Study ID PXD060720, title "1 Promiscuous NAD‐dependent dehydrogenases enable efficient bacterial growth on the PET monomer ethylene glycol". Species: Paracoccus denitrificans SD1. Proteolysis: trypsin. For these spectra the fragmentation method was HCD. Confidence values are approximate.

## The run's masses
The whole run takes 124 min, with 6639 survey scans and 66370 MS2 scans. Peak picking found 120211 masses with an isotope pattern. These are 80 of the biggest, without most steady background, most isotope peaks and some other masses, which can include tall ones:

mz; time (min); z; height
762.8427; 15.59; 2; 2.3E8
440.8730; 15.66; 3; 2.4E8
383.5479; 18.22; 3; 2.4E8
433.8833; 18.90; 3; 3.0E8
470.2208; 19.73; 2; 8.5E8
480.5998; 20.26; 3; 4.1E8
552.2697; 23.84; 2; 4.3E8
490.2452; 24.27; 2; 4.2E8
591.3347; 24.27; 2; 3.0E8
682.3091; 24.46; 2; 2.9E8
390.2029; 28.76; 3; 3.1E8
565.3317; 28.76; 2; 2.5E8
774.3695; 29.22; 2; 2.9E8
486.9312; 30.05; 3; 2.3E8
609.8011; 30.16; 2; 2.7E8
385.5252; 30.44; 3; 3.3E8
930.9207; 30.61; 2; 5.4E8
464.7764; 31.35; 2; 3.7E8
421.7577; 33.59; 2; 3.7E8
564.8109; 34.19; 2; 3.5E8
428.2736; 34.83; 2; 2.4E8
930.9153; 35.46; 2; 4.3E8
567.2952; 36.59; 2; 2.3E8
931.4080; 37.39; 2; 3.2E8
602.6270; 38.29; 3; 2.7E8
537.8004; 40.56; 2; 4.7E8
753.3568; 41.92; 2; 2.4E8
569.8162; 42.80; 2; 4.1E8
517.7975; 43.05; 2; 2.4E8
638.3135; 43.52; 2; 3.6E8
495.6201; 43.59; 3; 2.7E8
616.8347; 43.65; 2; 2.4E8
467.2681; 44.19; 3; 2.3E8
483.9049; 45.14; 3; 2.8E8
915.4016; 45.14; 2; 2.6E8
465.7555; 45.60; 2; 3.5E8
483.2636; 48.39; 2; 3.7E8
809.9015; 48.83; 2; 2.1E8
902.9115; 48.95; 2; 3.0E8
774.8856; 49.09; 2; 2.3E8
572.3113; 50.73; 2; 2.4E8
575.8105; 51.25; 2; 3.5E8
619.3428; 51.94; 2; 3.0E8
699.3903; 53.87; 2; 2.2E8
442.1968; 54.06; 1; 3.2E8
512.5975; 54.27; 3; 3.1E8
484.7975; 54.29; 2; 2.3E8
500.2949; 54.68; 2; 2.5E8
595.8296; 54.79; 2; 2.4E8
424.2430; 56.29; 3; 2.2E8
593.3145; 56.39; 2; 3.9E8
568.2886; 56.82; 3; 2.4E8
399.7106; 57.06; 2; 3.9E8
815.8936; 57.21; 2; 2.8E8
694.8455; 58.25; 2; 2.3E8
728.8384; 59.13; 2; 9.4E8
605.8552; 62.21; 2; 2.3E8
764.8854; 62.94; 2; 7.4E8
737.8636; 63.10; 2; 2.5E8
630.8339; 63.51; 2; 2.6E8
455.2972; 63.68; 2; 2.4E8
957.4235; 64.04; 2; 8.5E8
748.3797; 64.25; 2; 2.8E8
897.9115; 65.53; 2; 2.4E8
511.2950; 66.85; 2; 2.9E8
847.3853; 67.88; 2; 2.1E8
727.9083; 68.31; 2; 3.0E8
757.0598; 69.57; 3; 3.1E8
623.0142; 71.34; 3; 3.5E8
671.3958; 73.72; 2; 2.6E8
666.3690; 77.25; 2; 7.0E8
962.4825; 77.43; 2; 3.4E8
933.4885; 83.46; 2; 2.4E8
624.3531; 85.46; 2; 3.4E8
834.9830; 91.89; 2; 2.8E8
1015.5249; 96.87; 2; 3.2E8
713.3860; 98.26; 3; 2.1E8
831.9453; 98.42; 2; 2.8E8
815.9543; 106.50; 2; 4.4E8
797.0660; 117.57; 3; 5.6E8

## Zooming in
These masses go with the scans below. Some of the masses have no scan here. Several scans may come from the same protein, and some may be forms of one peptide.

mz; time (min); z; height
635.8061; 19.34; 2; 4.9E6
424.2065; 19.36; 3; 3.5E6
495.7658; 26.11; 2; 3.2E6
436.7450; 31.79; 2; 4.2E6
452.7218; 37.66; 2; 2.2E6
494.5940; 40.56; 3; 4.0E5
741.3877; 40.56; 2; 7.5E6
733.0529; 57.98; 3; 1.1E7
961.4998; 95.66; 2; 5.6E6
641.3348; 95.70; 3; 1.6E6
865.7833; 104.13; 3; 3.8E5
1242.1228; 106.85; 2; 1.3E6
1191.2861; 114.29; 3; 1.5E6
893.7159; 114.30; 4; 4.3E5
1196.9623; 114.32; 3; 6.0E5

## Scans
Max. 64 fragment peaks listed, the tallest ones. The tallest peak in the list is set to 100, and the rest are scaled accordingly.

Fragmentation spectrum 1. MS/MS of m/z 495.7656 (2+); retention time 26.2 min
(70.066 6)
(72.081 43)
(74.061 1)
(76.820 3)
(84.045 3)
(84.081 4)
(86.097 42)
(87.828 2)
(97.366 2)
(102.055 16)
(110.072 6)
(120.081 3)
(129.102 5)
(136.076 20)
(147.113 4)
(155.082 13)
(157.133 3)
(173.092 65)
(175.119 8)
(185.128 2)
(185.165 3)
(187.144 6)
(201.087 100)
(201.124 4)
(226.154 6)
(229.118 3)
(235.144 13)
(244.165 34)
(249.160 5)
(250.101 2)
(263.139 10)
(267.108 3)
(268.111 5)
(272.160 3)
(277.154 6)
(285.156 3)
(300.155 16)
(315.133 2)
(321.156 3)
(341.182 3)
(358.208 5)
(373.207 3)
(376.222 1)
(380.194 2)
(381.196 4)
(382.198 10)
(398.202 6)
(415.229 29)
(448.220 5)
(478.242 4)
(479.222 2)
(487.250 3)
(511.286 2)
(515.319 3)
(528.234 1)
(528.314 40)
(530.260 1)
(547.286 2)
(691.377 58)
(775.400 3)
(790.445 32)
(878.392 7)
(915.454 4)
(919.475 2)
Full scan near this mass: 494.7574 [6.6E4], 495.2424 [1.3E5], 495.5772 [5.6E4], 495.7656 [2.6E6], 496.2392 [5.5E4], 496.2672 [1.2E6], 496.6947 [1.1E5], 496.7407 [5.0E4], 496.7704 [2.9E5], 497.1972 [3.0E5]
Call: AEVYLGNPK [0.99]
Fragment assignments: 70.066 = P immonium, 72.081 = V immonium, 84.045 = E-H2O immonium, 84.081 = K-NH3 immonium, 86.097 = L/I immonium, 102.055 = E immonium, 129.102 = y1-H2O, 136.076 = Y immonium, 147.113 = y1, 173.092 = a2, 201.087 = b2, 201.124 = internal EV-CO, 226.154 = y2-H2O, 229.118 = internal EV, 235.144 = internal VY-CO, 244.165 = y2, 249.160 = internal YL-CO, 263.139 = internal VY, 272.160 = a3, 277.154 = internal YL, 285.156 = internal LGN, 300.155 = b3, 341.182 = y3-NH3, 358.208 = y3, 376.222 = internal VYL, 398.202 = y4-NH3, 415.229 = y4, 448.220 = internal YLGN, 487.250 = p-NH3^2+, 511.286 = y5-NH3, 528.314 = y5, 691.377 = y6, 790.445 = y7

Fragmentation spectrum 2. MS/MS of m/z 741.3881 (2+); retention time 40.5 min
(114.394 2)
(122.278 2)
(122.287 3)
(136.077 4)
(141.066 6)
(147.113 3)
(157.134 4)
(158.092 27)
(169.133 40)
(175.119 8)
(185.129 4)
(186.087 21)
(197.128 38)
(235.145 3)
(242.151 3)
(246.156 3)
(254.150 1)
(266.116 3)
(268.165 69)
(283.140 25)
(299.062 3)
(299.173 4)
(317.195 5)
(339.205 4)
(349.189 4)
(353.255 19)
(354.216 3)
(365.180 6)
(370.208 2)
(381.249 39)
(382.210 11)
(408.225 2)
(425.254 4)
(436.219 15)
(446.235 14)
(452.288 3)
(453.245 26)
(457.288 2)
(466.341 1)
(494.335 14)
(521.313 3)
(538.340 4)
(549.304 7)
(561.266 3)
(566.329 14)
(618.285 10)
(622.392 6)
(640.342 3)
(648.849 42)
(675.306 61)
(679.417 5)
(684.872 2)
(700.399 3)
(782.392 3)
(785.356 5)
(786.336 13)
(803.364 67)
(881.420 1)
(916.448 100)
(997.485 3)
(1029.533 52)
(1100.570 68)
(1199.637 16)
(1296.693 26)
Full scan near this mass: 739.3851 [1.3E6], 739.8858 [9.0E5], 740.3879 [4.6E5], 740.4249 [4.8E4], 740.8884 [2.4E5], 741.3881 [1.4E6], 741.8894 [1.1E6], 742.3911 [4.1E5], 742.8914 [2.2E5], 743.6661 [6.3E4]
Call: NAPVAIIQGGDEAAR [0.99]
Fragment assignments: 157.134 = internal AI-CO, 158.092 = a2, 169.133 = internal PV-CO, 175.119 = y1, 185.129 = internal AI, 186.087 = b2, 197.128 = internal PV, 242.151 = internal IQ, 246.156 = y2, 266.116 = b3-NH3, 268.165 = internal APV, 283.140 = b3, 299.173 = internal IQG, 317.195 = y3, 339.205 = internal APVA, 354.216 = a4, 365.180 = b4-NH3, 381.249 = internal PVAI, 382.210 = b4, 425.254 = a5, 436.219 = b5-NH3, 446.235 = y4, 453.245 = b5, 494.335 = internal PVAII, 549.304 = b6-NH3, 561.266 = y5, 566.329 = b6, 618.285 = y6, 622.392 = internal PVAIIQ, 640.342 = y13-NH3^2+, 648.849 = y13^2+, 675.306 = y7, 679.417 = b7, 785.356 = y8-H2O, 786.336 = y8-NH3, 803.364 = y8, 916.448 = y9, 1029.533 = y10, 1100.570 = y11, 1199.637 = y12, 1296.693 = y13

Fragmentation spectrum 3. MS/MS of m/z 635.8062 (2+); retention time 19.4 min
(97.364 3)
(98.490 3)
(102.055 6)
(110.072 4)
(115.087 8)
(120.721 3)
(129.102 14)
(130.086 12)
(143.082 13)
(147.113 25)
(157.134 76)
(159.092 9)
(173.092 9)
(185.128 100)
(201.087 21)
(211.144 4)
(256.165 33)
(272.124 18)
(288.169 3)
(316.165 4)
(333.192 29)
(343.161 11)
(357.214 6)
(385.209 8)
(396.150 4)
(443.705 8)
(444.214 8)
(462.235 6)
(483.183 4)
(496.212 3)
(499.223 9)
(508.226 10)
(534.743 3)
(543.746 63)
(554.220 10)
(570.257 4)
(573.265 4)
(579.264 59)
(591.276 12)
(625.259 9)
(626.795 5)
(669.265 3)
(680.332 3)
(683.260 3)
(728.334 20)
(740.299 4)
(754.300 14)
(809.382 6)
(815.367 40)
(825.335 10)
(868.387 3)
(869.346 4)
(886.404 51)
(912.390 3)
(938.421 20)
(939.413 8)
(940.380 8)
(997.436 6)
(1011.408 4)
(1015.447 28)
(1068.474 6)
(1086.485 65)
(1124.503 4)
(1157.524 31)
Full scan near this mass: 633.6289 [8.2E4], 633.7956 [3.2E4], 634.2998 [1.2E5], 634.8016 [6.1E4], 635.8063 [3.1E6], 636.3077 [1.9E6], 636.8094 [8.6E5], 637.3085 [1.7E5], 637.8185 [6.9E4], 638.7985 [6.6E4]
Call: IAAEASHEEWK [0.99]
Fragment assignments: 102.055 = E immonium, 110.072 = H immonium, 115.087 = internal AA-CO, 129.102 = y1-H2O, 130.086 = y1-NH3, 143.082 = internal AA, 147.113 = y1, 157.134 = a2, 159.092 = W immonium, 173.092 = internal AE-CO, 185.128 = b2, 201.087 = internal AE, 256.165 = b3, 272.124 = internal AAE, 316.165 = y2-NH3, 333.192 = y2, 343.161 = internal AAEA, 357.214 = a4, 385.209 = b4, 396.150 = internal HEE, 443.705 = y7^2+, 462.235 = y3, 483.183 = internal SHEE, 499.223 = y8-H2O^2+, 508.226 = y8^2+, 534.743 = y9-H2O^2+, 543.746 = y9^2+, 570.257 = y10-H2O^2+, 573.265 = y4-H2O, 579.264 = y10^2+, 591.276 = y4, 626.795 = p-H2O^2+, 680.332 = b7, 728.334 = y5, 809.382 = b8, 815.367 = y6, 868.387 = y7-H2O, 886.404 = y7, 938.421 = b9, 997.436 = y8-H2O, 1015.447 = y8, 1068.474 = y9-H2O, 1086.485 = y9, 1124.503 = b10, 1157.524 = y10

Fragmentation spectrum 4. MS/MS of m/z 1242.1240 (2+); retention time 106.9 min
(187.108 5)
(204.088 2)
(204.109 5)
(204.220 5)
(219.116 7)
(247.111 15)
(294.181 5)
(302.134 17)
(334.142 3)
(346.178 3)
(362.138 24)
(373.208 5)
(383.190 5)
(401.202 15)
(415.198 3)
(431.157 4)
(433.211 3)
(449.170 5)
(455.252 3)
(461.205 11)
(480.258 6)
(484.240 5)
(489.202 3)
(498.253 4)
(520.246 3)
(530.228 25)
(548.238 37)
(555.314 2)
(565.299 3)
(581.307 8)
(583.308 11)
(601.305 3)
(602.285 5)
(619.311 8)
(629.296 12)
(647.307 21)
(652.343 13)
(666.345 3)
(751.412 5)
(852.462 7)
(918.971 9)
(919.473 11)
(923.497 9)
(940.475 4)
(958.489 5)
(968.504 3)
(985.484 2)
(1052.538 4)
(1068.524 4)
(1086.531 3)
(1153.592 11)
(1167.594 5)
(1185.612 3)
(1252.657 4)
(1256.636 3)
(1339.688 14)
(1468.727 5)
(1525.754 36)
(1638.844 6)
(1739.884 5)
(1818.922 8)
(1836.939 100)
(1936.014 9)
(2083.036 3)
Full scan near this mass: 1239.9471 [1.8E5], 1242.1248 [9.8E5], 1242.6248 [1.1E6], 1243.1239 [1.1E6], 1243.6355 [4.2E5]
Call: SVDVM(+15.99)VPTLGESVTEATVATWFK [0.99]
Fragment assignments: 187.108 = b2, 219.116 = internal VM(+15.99)-CO, 247.111 = internal VM(+15.99), 294.181 = y2, 302.134 = b3, 346.178 = internal VM(+15.99)V, 362.138 = internal DVM(+15.99), 373.208 = a4, 383.190 = b4-H2O, 401.202 = b4, 461.205 = internal VDVM(+15.99), 480.258 = y3, 484.240 = b5-CH4SO, 498.253 = internal PTLGE, 520.246 = a5, 530.228 = b5-H2O, 548.238 = b5, 581.307 = y4, 583.308 = b6-CH4SO, 619.311 = a6, 629.296 = b6-H2O, 647.307 = b6, 652.343 = y5, 751.412 = y6, 852.462 = y7, 918.971 = y17^2+, 919.473 = y17^2+ isotope, 923.497 = y8, 940.475 = b9-H2O, 958.489 = b9, 968.504 = y18^2+, 1052.538 = y9, 1153.592 = y10, 1167.594 = b12-CH4SO, 1252.657 = y11, 1339.688 = y12, 1468.727 = y13, 1525.754 = y14, 1638.844 = y15, 1739.884 = y16, 1818.922 = y17-H2O, 1836.939 = y17, 1936.014 = y18, 2083.036 = y19

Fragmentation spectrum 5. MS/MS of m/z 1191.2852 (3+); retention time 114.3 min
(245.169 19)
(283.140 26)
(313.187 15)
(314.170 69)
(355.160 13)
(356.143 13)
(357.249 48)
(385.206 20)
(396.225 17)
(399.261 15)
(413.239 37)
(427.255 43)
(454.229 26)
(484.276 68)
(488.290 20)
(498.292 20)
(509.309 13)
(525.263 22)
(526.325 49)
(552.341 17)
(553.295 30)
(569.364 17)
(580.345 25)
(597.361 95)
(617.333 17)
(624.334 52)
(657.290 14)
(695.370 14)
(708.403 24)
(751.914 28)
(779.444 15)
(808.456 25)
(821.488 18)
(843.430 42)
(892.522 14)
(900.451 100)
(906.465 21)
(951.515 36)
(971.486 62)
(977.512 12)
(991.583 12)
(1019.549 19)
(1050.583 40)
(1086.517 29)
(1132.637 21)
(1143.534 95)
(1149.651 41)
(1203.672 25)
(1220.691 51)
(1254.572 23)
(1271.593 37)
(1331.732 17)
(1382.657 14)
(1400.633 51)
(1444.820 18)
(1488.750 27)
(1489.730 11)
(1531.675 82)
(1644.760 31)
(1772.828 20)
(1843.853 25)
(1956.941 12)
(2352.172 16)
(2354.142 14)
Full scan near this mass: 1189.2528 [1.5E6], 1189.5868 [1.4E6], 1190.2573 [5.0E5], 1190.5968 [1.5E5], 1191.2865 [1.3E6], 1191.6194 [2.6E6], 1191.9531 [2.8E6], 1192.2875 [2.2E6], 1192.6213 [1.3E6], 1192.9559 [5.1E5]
Call: LAEIVAPEGAVVAPNALLAQIMEQGDAGPEEMLPK [0.99]
Fragment assignments: 283.140 = internal APN, 313.187 = internal LAQ, 314.170 = b3, 355.160 = internal APEG, 356.143 = internal PEE, 357.249 = y3, 396.225 = internal PNAL, 399.261 = a4, 413.239 = internal AEIV, 427.255 = b4, 454.229 = internal PEGAV, 488.290 = y4, 509.309 = internal PNALL, 526.325 = b5, 553.295 = internal PEGAVV, 569.364 = a6, 580.345 = internal PNALLA, 597.361 = b6, 617.333 = y5, 843.430 = y7, 900.451 = y8, 951.515 = b10, 971.486 = y9, 1050.583 = b11, 1086.517 = y10, 1143.534 = y11, 1149.651 = b12, 1220.691 = b13, 1254.572 = y12-NH3, 1271.593 = y12, 1400.633 = y13, 1531.675 = y14, 1644.760 = y15, 1772.828 = y16, 1843.853 = y17, 1956.941 = y18, 2352.172 = y22

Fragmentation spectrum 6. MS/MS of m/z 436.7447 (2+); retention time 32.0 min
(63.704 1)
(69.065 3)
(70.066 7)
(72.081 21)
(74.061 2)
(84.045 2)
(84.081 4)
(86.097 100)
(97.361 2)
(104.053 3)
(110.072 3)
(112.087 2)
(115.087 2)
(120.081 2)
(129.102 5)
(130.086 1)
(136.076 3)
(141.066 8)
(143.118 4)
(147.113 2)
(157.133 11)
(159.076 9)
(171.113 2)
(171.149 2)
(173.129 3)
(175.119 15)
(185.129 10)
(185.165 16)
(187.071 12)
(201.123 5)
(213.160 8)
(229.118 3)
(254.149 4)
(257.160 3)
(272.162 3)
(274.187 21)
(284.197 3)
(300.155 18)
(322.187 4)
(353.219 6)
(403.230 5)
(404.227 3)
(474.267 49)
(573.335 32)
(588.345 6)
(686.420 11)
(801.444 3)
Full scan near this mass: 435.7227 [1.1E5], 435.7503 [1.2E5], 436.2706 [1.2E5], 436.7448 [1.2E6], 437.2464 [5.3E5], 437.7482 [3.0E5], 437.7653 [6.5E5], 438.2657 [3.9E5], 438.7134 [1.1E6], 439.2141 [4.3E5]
Call: ADLVAEVR [0.99]
Fragment assignments: 72.081 = V immonium, 84.045 = E-H2O immonium, 86.097 = L/I immonium, 112.087 = R-NH3 immonium, 143.118 = internal VA-CO, 159.076 = a2, 171.113 = internal VA, 175.119 = y1, 185.165 = internal LV-CO, 187.071 = b2, 201.123 = internal DL-CO, 213.160 = internal LV, 229.118 = internal DL, 257.160 = y2-NH3, 272.162 = a3, 274.187 = y2, 284.197 = internal LVA, 300.155 = b3, 403.230 = y3, 474.267 = y4, 573.335 = y5, 686.420 = y6, 801.444 = y7

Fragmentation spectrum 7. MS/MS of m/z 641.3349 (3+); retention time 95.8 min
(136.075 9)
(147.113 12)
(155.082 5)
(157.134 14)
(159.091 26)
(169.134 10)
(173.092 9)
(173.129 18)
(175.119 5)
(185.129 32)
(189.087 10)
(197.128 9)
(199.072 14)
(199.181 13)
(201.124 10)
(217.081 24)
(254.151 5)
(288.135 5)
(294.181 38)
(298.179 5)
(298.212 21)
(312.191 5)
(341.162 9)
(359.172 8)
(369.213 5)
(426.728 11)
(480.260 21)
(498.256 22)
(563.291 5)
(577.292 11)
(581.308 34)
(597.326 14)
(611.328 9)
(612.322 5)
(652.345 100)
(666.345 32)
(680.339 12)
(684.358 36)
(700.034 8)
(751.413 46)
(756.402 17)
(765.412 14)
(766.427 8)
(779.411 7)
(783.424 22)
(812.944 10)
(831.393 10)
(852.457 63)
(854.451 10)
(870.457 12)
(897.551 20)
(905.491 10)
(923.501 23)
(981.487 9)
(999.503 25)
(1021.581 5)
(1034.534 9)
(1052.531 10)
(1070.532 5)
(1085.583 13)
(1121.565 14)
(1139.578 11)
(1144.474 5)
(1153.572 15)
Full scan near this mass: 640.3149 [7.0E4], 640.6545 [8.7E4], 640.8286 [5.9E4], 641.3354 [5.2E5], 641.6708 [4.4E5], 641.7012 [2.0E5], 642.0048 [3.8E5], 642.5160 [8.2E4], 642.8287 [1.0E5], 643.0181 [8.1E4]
Call: VPTLGESVSEATVATWFK [0.95]
Fragment assignments: 147.113 = y1, 155.082 = internal AT-H2O, 159.091 = W immonium, 169.134 = a2, 173.092 = internal AT, 173.129 = internal TV-CO, 189.087 = internal ES-CO, 197.128 = b2, 199.072 = internal ES-H2O, 201.124 = internal TV, 217.081 = internal ES, 288.135 = internal TW, 294.181 = y2, 298.179 = b3, 312.191 = internal PTL, 341.162 = internal ATW-H2O, 359.172 = internal ATW, 369.213 = internal PTLG, 426.728 = y7^2+, 480.260 = y3, 498.256 = internal PTLGE, 563.291 = y4-H2O, 581.308 = y4, 597.326 = b6, 652.345 = y5, 666.345 = b7-H2O, 684.358 = b7, 751.413 = y6, 765.412 = b8-H2O, 783.424 = b8, 852.457 = y7, 870.457 = b9, 905.491 = y8-H2O, 923.501 = y8, 981.487 = b10-H2O, 999.503 = b10, 1034.534 = y9-H2O, 1052.531 = y9, 1070.532 = b11, 1121.565 = y10-H2O, 1139.578 = y10, 1153.572 = b12-H2O

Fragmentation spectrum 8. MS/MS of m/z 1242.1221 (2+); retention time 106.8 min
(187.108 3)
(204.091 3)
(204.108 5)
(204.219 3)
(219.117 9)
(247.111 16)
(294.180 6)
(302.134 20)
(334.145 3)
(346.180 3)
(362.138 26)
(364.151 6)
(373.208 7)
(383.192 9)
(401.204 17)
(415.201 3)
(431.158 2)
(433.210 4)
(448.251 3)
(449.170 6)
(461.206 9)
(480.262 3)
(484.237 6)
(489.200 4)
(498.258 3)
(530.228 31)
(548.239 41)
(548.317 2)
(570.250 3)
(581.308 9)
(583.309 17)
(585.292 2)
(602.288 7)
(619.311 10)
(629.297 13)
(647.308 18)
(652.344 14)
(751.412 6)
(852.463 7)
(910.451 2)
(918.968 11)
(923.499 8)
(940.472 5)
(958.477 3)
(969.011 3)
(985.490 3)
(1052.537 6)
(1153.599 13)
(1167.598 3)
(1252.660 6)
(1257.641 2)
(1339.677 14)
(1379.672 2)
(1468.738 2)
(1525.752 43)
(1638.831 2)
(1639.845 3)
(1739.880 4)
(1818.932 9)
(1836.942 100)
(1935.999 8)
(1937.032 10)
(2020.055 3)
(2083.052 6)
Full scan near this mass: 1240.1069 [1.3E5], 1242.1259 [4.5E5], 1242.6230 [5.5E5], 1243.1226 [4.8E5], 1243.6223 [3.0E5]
The same precursor as scan 4 and at about the same time. The peaks in common include that scan's y13, y14, y15, y16, y17, y17^2+, y18 and y19.
Call: SVDVM(+15.99)VPTLGESVTEATVATWFK [0.99]
Fragment assignments: 187.108 = b2, 219.117 = internal VM(+15.99)-CO, 247.111 = internal VM(+15.99), 294.180 = y2, 302.134 = b3, 346.180 = internal VM(+15.99)V, 362.138 = internal DVM(+15.99), 373.208 = a4, 383.192 = b4-H2O, 401.204 = b4, 461.206 = internal VDVM(+15.99), 480.262 = y3, 484.237 = b5-CH4SO, 498.258 = internal PTLGE, 530.228 = b5-H2O, 548.239 = b5, 581.308 = y4, 583.309 = b6-CH4SO, 585.292 = internal PTLGES, 619.311 = a6, 629.297 = b6-H2O, 647.308 = b6, 652.344 = y5, 751.412 = y6, 852.463 = y7, 910.451 = y17-NH3^2+, 918.968 = y17^2+, 923.499 = y8, 940.472 = b9-H2O, 958.477 = b9, 1052.537 = y9, 1153.599 = y10, 1252.660 = y11, 1339.677 = y12, 1468.738 = y13, 1525.752 = y14, 1638.831 = y15, 1639.845 = y15 isotope, 1739.880 = y16, 1818.932 = y17-H2O, 1836.942 = y17, 1935.999 = y18, 2083.052 = y19

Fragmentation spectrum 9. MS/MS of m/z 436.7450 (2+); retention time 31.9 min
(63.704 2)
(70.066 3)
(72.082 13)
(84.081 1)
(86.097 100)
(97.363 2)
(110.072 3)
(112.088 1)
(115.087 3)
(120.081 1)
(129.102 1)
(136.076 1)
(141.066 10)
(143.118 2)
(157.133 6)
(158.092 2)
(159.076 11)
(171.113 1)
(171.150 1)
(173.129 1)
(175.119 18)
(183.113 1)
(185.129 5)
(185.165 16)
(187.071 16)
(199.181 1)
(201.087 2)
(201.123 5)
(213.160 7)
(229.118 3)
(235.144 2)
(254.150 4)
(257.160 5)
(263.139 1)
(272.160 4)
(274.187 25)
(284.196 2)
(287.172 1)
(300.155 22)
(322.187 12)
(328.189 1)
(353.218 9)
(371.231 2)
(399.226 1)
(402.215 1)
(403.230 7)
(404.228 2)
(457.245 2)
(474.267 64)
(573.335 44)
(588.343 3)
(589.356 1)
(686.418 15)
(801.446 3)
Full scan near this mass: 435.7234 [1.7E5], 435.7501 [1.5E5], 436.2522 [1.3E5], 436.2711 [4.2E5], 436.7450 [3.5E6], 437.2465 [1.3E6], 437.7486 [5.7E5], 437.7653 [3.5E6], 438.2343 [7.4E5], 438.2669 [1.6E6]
The same precursor as scan 6 and at about the same time. Recurring here: scan 6's b3, y1, y2, y3, y4, y5, y6 and y7.
Call: ADLVAEVR [0.99]
Fragment assignments: 72.082 = V immonium, 86.097 = L/I immonium, 112.088 = R-NH3 immonium, 143.118 = internal VA-CO, 158.092 = y1-NH3, 159.076 = a2, 171.113 = internal VA, 175.119 = y1, 185.165 = internal LV-CO, 187.071 = b2, 201.087 = internal AE, 201.123 = internal DL-CO, 213.160 = internal LV, 229.118 = internal DL, 257.160 = y2-NH3, 272.160 = a3, 274.187 = y2, 284.196 = internal LVA, 287.172 = y5^2+, 300.155 = b3, 328.189 = internal DLV, 371.231 = a4, 399.226 = b4, 403.230 = y3, 457.245 = y4-NH3, 474.267 = y4, 573.335 = y5, 686.418 = y6, 801.446 = y7

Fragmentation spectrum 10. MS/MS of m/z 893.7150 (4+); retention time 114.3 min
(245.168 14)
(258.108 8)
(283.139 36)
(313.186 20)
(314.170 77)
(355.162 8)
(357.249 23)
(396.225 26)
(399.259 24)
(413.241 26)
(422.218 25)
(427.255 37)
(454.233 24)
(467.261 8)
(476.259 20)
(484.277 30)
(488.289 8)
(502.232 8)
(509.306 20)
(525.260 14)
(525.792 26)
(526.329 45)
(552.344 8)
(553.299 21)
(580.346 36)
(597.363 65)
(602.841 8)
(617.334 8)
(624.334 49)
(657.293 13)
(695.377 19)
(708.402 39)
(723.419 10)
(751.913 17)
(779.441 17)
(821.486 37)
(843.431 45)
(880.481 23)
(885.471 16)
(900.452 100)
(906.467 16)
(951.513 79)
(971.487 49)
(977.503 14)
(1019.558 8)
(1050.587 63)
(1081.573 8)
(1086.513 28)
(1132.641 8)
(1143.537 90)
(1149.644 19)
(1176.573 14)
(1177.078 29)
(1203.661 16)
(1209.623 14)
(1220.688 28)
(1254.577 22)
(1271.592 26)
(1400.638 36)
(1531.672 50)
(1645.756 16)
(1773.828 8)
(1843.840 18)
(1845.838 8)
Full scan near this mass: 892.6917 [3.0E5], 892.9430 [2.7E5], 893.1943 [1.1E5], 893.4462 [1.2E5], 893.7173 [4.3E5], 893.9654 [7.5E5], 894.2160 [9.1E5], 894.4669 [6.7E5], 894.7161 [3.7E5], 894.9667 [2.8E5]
Same neutral mass as scan 5, in a different charge state and at about the same time. Shared peaks include that scan's y8, y9, y10, y11, y12, y13, y14 and y17.
Call: LAEIVAPEGAVVAPNALLAQIMEQGDAGPEEMLPK [0.99]
Fragment assignments: 258.108 = internal EQ, 283.139 = internal APN, 313.186 = internal LAQ, 314.170 = b3, 355.162 = internal APEG, 357.249 = y3, 396.225 = internal PNAL, 399.259 = a4, 413.241 = internal AEIV, 422.218 = y7^2+, 427.255 = b4, 454.233 = internal PEGAV, 488.289 = y4, 502.232 = internal QIME, 509.306 = internal PNALL, 526.329 = b5, 553.299 = internal PEGAVV, 580.346 = internal PNALLA, 597.363 = b6, 617.334 = y5, 843.431 = y7, 880.481 = b9, 900.452 = y8, 951.513 = b10, 971.487 = y9, 1050.587 = b11, 1086.513 = y10, 1143.537 = y11, 1149.644 = b12, 1176.573 = y22^2+, 1177.078 = y22^2+ isotope, 1220.688 = b13, 1254.577 = y12-NH3, 1271.592 = y12, 1400.638 = y13, 1531.672 = y14, 1843.840 = y17

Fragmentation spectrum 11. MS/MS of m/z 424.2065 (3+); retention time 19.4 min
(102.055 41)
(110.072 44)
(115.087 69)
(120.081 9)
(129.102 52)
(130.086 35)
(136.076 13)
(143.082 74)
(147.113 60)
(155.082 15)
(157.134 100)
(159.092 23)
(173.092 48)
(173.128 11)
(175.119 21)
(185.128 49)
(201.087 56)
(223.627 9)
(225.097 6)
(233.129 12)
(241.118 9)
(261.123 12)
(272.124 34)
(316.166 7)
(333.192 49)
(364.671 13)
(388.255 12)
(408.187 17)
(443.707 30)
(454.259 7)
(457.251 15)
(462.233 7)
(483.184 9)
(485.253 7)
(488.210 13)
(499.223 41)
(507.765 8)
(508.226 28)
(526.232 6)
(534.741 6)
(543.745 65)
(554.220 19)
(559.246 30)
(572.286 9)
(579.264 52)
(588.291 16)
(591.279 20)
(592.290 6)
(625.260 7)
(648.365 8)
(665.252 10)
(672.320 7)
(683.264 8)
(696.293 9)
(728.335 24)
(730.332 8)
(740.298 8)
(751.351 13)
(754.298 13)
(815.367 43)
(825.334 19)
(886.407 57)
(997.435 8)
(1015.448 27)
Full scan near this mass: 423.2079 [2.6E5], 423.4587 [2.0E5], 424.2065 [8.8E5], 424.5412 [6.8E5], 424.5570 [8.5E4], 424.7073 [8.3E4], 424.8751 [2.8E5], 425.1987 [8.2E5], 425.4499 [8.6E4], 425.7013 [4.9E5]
Same neutral mass as scan 3, at another charge and at about the same time. Recurring here: that scan's y5, y6, y7, y7^2+, y8, y8^2+, y9^2+ and y10^2+.
Call: IAAEASHEEWK [0.99]
Fragment assignments: 102.055 = E immonium, 110.072 = H immonium, 115.087 = internal AA-CO, 129.102 = y1-H2O, 130.086 = y1-NH3, 143.082 = internal AA, 147.113 = y1, 157.134 = a2, 159.092 = W immonium, 173.092 = internal AE-CO, 185.128 = b2, 201.087 = internal AE, 225.097 = internal SH, 272.124 = internal AAE, 316.166 = y2-NH3, 333.192 = y2, 364.671 = y5^2+, 408.187 = y6^2+, 443.707 = y7^2+, 462.233 = y3, 483.184 = internal SHEE, 499.223 = y8-H2O^2+, 508.226 = y8^2+, 534.741 = y9-H2O^2+, 543.745 = y9^2+, 579.264 = y10^2+, 591.279 = y4, 728.335 = y5, 815.367 = y6, 886.407 = y7, 997.435 = y8-H2O, 1015.448 = y8

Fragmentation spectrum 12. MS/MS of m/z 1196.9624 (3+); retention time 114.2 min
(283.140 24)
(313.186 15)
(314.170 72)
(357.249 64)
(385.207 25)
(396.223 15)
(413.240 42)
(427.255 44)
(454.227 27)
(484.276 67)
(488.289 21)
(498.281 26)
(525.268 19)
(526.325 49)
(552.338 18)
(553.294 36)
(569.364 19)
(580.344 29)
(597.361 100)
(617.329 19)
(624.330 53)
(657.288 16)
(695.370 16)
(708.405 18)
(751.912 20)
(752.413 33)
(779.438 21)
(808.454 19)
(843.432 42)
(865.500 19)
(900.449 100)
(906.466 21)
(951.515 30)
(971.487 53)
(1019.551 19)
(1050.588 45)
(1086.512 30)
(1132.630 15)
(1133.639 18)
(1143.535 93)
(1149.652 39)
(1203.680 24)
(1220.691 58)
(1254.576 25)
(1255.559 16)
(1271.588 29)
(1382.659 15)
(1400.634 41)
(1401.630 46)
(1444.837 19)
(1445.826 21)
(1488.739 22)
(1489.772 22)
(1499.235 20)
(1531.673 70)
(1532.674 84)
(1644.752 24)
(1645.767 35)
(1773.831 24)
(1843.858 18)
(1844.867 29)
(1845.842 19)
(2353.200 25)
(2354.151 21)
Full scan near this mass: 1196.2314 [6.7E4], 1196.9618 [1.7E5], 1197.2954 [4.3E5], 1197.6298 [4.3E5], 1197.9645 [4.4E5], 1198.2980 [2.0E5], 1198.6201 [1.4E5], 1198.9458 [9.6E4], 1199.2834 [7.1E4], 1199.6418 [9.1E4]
Call: LAEIVAPEGAVVAP(+15.99)NALLAQIMEQGDAGPEEMLPK via the M+1 peak [0.80]; alternatively LAEIVAPEGAVVAPNALLAQIM(+15.99)EQGDAGPEEMLPK via the M+1 peak [0.10]
Fragment assignments, assuming the first: 313.186 = internal LAQ, 314.170 = b3, 357.249 = y3, 413.240 = internal AEIV, 427.255 = b4, 454.227 = internal PEGAV, 488.289 = y4, 526.325 = b5, 553.294 = internal PEGAVV, 569.364 = a6, 597.361 = b6, 617.329 = y5, 843.432 = y7, 900.449 = y8, 951.515 = b10, 971.487 = y9, 1050.588 = b11, 1086.512 = y10, 1143.535 = y11, 1149.652 = b12, 1220.691 = b13, 1254.576 = y12-NH3, 1271.588 = y12, 1400.634 = y13, 1401.630 = y13 isotope, 1531.673 = y14, 1532.674 = y14 isotope, 1644.752 = y15, 1645.767 = y15 isotope, 1843.858 = y17, 1844.867 = y17 isotope

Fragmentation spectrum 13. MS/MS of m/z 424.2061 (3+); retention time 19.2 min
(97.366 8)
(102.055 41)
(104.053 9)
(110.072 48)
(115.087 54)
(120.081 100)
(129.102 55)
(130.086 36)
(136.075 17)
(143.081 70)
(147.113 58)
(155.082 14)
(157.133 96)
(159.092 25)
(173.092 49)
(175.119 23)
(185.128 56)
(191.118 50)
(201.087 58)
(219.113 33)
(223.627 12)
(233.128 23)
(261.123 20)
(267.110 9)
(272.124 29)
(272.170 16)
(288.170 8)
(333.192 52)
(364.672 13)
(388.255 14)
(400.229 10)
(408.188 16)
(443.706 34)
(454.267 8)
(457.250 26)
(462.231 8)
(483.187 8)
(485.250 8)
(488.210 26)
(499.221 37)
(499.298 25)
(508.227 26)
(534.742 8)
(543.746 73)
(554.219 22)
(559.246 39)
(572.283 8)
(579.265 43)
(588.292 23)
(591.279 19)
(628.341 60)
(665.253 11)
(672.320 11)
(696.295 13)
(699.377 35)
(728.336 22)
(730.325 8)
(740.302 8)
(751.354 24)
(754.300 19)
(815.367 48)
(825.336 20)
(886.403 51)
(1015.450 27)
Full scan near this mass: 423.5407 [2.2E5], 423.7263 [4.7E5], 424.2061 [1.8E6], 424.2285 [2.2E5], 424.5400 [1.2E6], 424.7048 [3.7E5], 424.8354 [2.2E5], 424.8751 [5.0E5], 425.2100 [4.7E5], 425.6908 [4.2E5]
The same precursor as scan 11 and at about the same time. Shared peaks include that scan's y6, y6^2+, y7, y7^2+, y8, y8^2+, y9^2+ and y10^2+.
Call: IAAEASHEEWK [0.99]
Fragment assignments: 102.055 = E immonium, 110.072 = H immonium, 115.087 = internal AA-CO, 129.102 = y1-H2O, 130.086 = y1-NH3, 143.081 = internal AA, 147.113 = y1, 157.133 = a2, 159.092 = W immonium, 173.092 = internal AE-CO, 185.128 = b2, 201.087 = internal AE, 267.110 = internal HE, 272.124 = internal AAE, 333.192 = y2, 364.672 = y5^2+, 408.188 = y6^2+, 443.706 = y7^2+, 462.231 = y3, 483.187 = internal SHEE, 499.221 = y8-H2O^2+, 508.227 = y8^2+, 534.742 = y9-H2O^2+, 543.746 = y9^2+, 579.265 = y10^2+, 591.279 = y4, 728.336 = y5, 815.367 = y6, 886.403 = y7, 1015.450 = y8

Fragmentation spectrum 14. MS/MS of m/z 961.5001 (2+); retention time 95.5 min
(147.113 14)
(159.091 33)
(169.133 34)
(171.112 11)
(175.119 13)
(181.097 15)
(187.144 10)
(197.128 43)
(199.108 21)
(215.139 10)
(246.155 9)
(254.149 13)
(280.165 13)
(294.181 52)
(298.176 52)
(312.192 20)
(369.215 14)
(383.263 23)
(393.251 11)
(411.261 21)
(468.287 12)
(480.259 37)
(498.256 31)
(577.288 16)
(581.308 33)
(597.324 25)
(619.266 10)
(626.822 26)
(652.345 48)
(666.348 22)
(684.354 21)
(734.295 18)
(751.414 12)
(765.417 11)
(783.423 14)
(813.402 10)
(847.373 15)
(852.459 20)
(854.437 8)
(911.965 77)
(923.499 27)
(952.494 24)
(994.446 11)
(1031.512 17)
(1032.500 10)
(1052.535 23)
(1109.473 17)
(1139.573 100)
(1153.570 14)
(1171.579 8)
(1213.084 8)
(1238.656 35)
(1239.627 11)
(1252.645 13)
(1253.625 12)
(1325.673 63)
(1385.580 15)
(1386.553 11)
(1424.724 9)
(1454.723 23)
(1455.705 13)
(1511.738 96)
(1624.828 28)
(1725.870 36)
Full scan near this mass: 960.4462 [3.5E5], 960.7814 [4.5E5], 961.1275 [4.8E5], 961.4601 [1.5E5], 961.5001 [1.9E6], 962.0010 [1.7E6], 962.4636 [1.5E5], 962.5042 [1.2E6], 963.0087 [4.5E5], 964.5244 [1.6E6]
The same neutral mass as scan 7, at another charge and at about the same time. The peaks in common include scan 7's y3, y4, y5, y6, y7, y8, y9 and y10.
Call: VPTLGESVSEATVATWFK [0.99]
Fragment assignments: 147.113 = y1, 159.091 = W immonium, 169.133 = a2, 171.112 = internal LG, 181.097 = internal PT-H2O, 187.144 = internal TL-CO, 197.128 = b2, 199.108 = internal PT, 215.139 = internal TL, 280.165 = b3-H2O, 294.181 = y2, 298.176 = b3, 312.192 = internal PTL, 369.215 = internal PTLG, 383.263 = a4, 393.251 = b4-H2O, 411.261 = b4, 468.287 = b5, 480.259 = y3, 498.256 = internal PTLGE, 581.308 = y4, 597.324 = b6, 652.345 = y5, 666.348 = b7-H2O, 684.354 = b7, 751.414 = y6, 765.417 = b8-H2O, 783.423 = b8, 852.459 = y7, 854.437 = y16-H2O^2+, 911.965 = y17^2+, 923.499 = y8, 952.494 = p-H2O^2+, 1052.535 = y9, 1139.573 = y10, 1153.570 = b12-H2O, 1171.579 = b12, 1252.645 = b13-H2O, 1325.673 = y12, 1424.724 = b15-H2O, 1454.723 = y13, 1511.738 = y14, 1624.828 = y15, 1725.870 = y16
Likely also present: VPVFVGHSESVNIEFEDFLDEDEAR (3+), giving 175.119 = y1, 246.155 = y2, 619.266 = y5, 734.295 = y6, 994.446 = y8, 1109.473 = y9, 1385.580 = y11

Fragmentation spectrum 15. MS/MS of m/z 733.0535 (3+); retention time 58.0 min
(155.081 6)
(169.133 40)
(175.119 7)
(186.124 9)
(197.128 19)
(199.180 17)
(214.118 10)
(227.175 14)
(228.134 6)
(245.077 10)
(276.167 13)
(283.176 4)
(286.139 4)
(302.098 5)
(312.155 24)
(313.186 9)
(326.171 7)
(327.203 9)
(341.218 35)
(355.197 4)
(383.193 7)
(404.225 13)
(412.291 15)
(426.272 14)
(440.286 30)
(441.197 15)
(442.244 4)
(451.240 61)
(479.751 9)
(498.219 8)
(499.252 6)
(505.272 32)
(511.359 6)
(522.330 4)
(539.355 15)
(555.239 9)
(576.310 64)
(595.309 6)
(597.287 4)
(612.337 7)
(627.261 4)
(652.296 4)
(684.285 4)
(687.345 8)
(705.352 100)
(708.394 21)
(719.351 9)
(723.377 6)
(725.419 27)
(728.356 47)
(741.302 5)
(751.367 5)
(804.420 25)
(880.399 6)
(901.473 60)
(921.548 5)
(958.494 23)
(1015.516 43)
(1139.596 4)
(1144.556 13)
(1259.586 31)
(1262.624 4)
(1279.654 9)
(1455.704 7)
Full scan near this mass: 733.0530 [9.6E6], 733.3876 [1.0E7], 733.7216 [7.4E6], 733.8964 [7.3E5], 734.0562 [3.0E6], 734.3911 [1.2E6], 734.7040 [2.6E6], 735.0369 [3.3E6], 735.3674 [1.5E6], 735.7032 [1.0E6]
Call: unassigned

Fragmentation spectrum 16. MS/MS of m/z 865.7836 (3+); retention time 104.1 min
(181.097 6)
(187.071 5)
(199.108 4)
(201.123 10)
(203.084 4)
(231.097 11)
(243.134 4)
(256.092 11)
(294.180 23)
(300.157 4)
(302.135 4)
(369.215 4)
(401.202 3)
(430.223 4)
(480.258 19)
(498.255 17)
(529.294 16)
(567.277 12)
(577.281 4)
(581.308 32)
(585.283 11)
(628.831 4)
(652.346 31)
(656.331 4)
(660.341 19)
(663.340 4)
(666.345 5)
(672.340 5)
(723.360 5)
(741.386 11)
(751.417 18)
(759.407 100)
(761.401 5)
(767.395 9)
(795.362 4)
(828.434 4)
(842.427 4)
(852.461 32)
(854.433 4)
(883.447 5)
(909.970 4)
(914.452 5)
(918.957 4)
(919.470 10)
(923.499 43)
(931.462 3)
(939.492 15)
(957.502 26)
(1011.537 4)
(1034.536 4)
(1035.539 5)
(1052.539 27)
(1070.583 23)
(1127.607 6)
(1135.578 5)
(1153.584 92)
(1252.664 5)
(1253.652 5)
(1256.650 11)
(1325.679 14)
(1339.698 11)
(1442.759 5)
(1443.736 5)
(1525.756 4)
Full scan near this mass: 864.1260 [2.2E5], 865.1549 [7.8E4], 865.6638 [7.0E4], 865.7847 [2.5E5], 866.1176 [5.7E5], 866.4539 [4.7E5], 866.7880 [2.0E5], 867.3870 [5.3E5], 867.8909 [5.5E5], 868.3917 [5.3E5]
Compared with scan 4, the neutral mass is about 112.10 Da heavier. Shared peaks include scan 4's y7, y8, y9, y10, y11, y12, y14 and y17^2+. Shifted by that mass: scan 4's b5 to 660.341 (b6 here), b6 to 759.407 (b7 here), b9 to 1070.583 (b10 here).
Call: KSVDVMVPTLGESVTEATVATWFK [0.99]
Fragment assignments: 187.071 = internal GE, 199.108 = b2-NH3, 201.123 = internal VT, 231.097 = internal TE, 294.180 = y2, 300.157 = internal LGE, 302.135 = internal SVD, 369.215 = internal PTLG, 401.202 = internal SVDV, 430.223 = b4, 480.258 = y3, 498.255 = internal PTLGE, 529.294 = b5, 581.308 = y4, 585.283 = internal PTLGES, 628.831 = b12^2+, 652.346 = y5, 660.341 = b6, 663.340 = b13-H2O^2+, 672.340 = b13^2+, 741.386 = b7-H2O, 751.417 = y6, 759.407 = b7, 852.461 = y7, 909.970 = y17-H2O^2+, 914.452 = b18-NH3^2+, 918.957 = y17^2+, 923.499 = y8, 939.492 = b9-H2O, 957.502 = b9, 1034.536 = y9-H2O, 1052.539 = y9, 1070.583 = b10, 1127.607 = b11, 1135.578 = y10-H2O, 1153.584 = y10, 1252.664 = y11, 1256.650 = b12, 1325.679 = b13-H2O, 1339.698 = y12, 1442.759 = b14, 1525.756 = y14

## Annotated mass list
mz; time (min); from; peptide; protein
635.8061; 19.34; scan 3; IAAEASHEEWK; hisS
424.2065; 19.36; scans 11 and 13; IAAEASHEEWK; hisS
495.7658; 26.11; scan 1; AEVYLGNPK; hisS
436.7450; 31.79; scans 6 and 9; ADLVAEVR; hisS
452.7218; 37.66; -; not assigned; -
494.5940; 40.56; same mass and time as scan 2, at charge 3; NAPVAIIQGGDEAAR; hisS
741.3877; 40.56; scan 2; NAPVAIIQGGDEAAR; hisS
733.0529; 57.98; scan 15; not assigned; -
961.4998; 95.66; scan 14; VPTLGESVSEATVATWFK; Dihydrolipoyllysine-residue succinyltransferase component of 2-oxoglutarate dehydrogenase complex (A1AZH2)
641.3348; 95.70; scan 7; VPTLGESVSEATVATWFK; Dihydrolipoyllysine-residue succinyltransferase component of 2-oxoglutarate dehydrogenase complex (A1AZH2)
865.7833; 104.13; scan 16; KSVDVMVPTLGESVTEATVATWFK; Dihydrolipoyllysine-residue succinyltransferase component of 2-oxoglutarate dehydrogenase complex (A1AZH2)
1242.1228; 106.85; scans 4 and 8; SVDVM(+15.99)VPTLGESVTEATVATWFK; Dihydrolipoyllysine-residue succinyltransferase component of 2-oxoglutarate dehydrogenase complex (A1AZH2)
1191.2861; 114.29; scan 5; LAEIVAPEGAVVAPNALLAQIMEQGDAGPEEMLPK; Dihydrolipoyllysine-residue succinyltransferase component of 2-oxoglutarate dehydrogenase complex (A1AZH2)
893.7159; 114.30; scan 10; LAEIVAPEGAVVAPNALLAQIMEQGDAGPEEMLPK; Dihydrolipoyllysine-residue succinyltransferase component of 2-oxoglutarate dehydrogenase complex (A1AZH2)
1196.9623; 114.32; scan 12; LAEIVAPEGAVVAP(+15.99)NALLAQIMEQGDAGPEEMLPK via the M+1 peak (site uncertain); Dihydrolipoyllysine-residue succinyltransferase component of 2-oxoglutarate dehydrogenase complex (A1AZH2)

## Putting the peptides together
- Scans 1, 2, 3, 6, 9, 11 and 13: 4 peptides of Histidine--tRNA ligase (hisS, A1B3C5). These scans cover residues 413-421, 434-448, 462-472 and 483-490 of its 494 residues.
- Scans 4, 5, 7, 8, 10, 12, 14 and 16: 4 peptides of Dihydrolipoyllysine-residue succinyltransferase component of 2-oxoglutarate dehydrogenase complex (Pden_0554, A1AZH2). These scans cover residues 7-24, 56-90 and 107-130 of its 510 residues.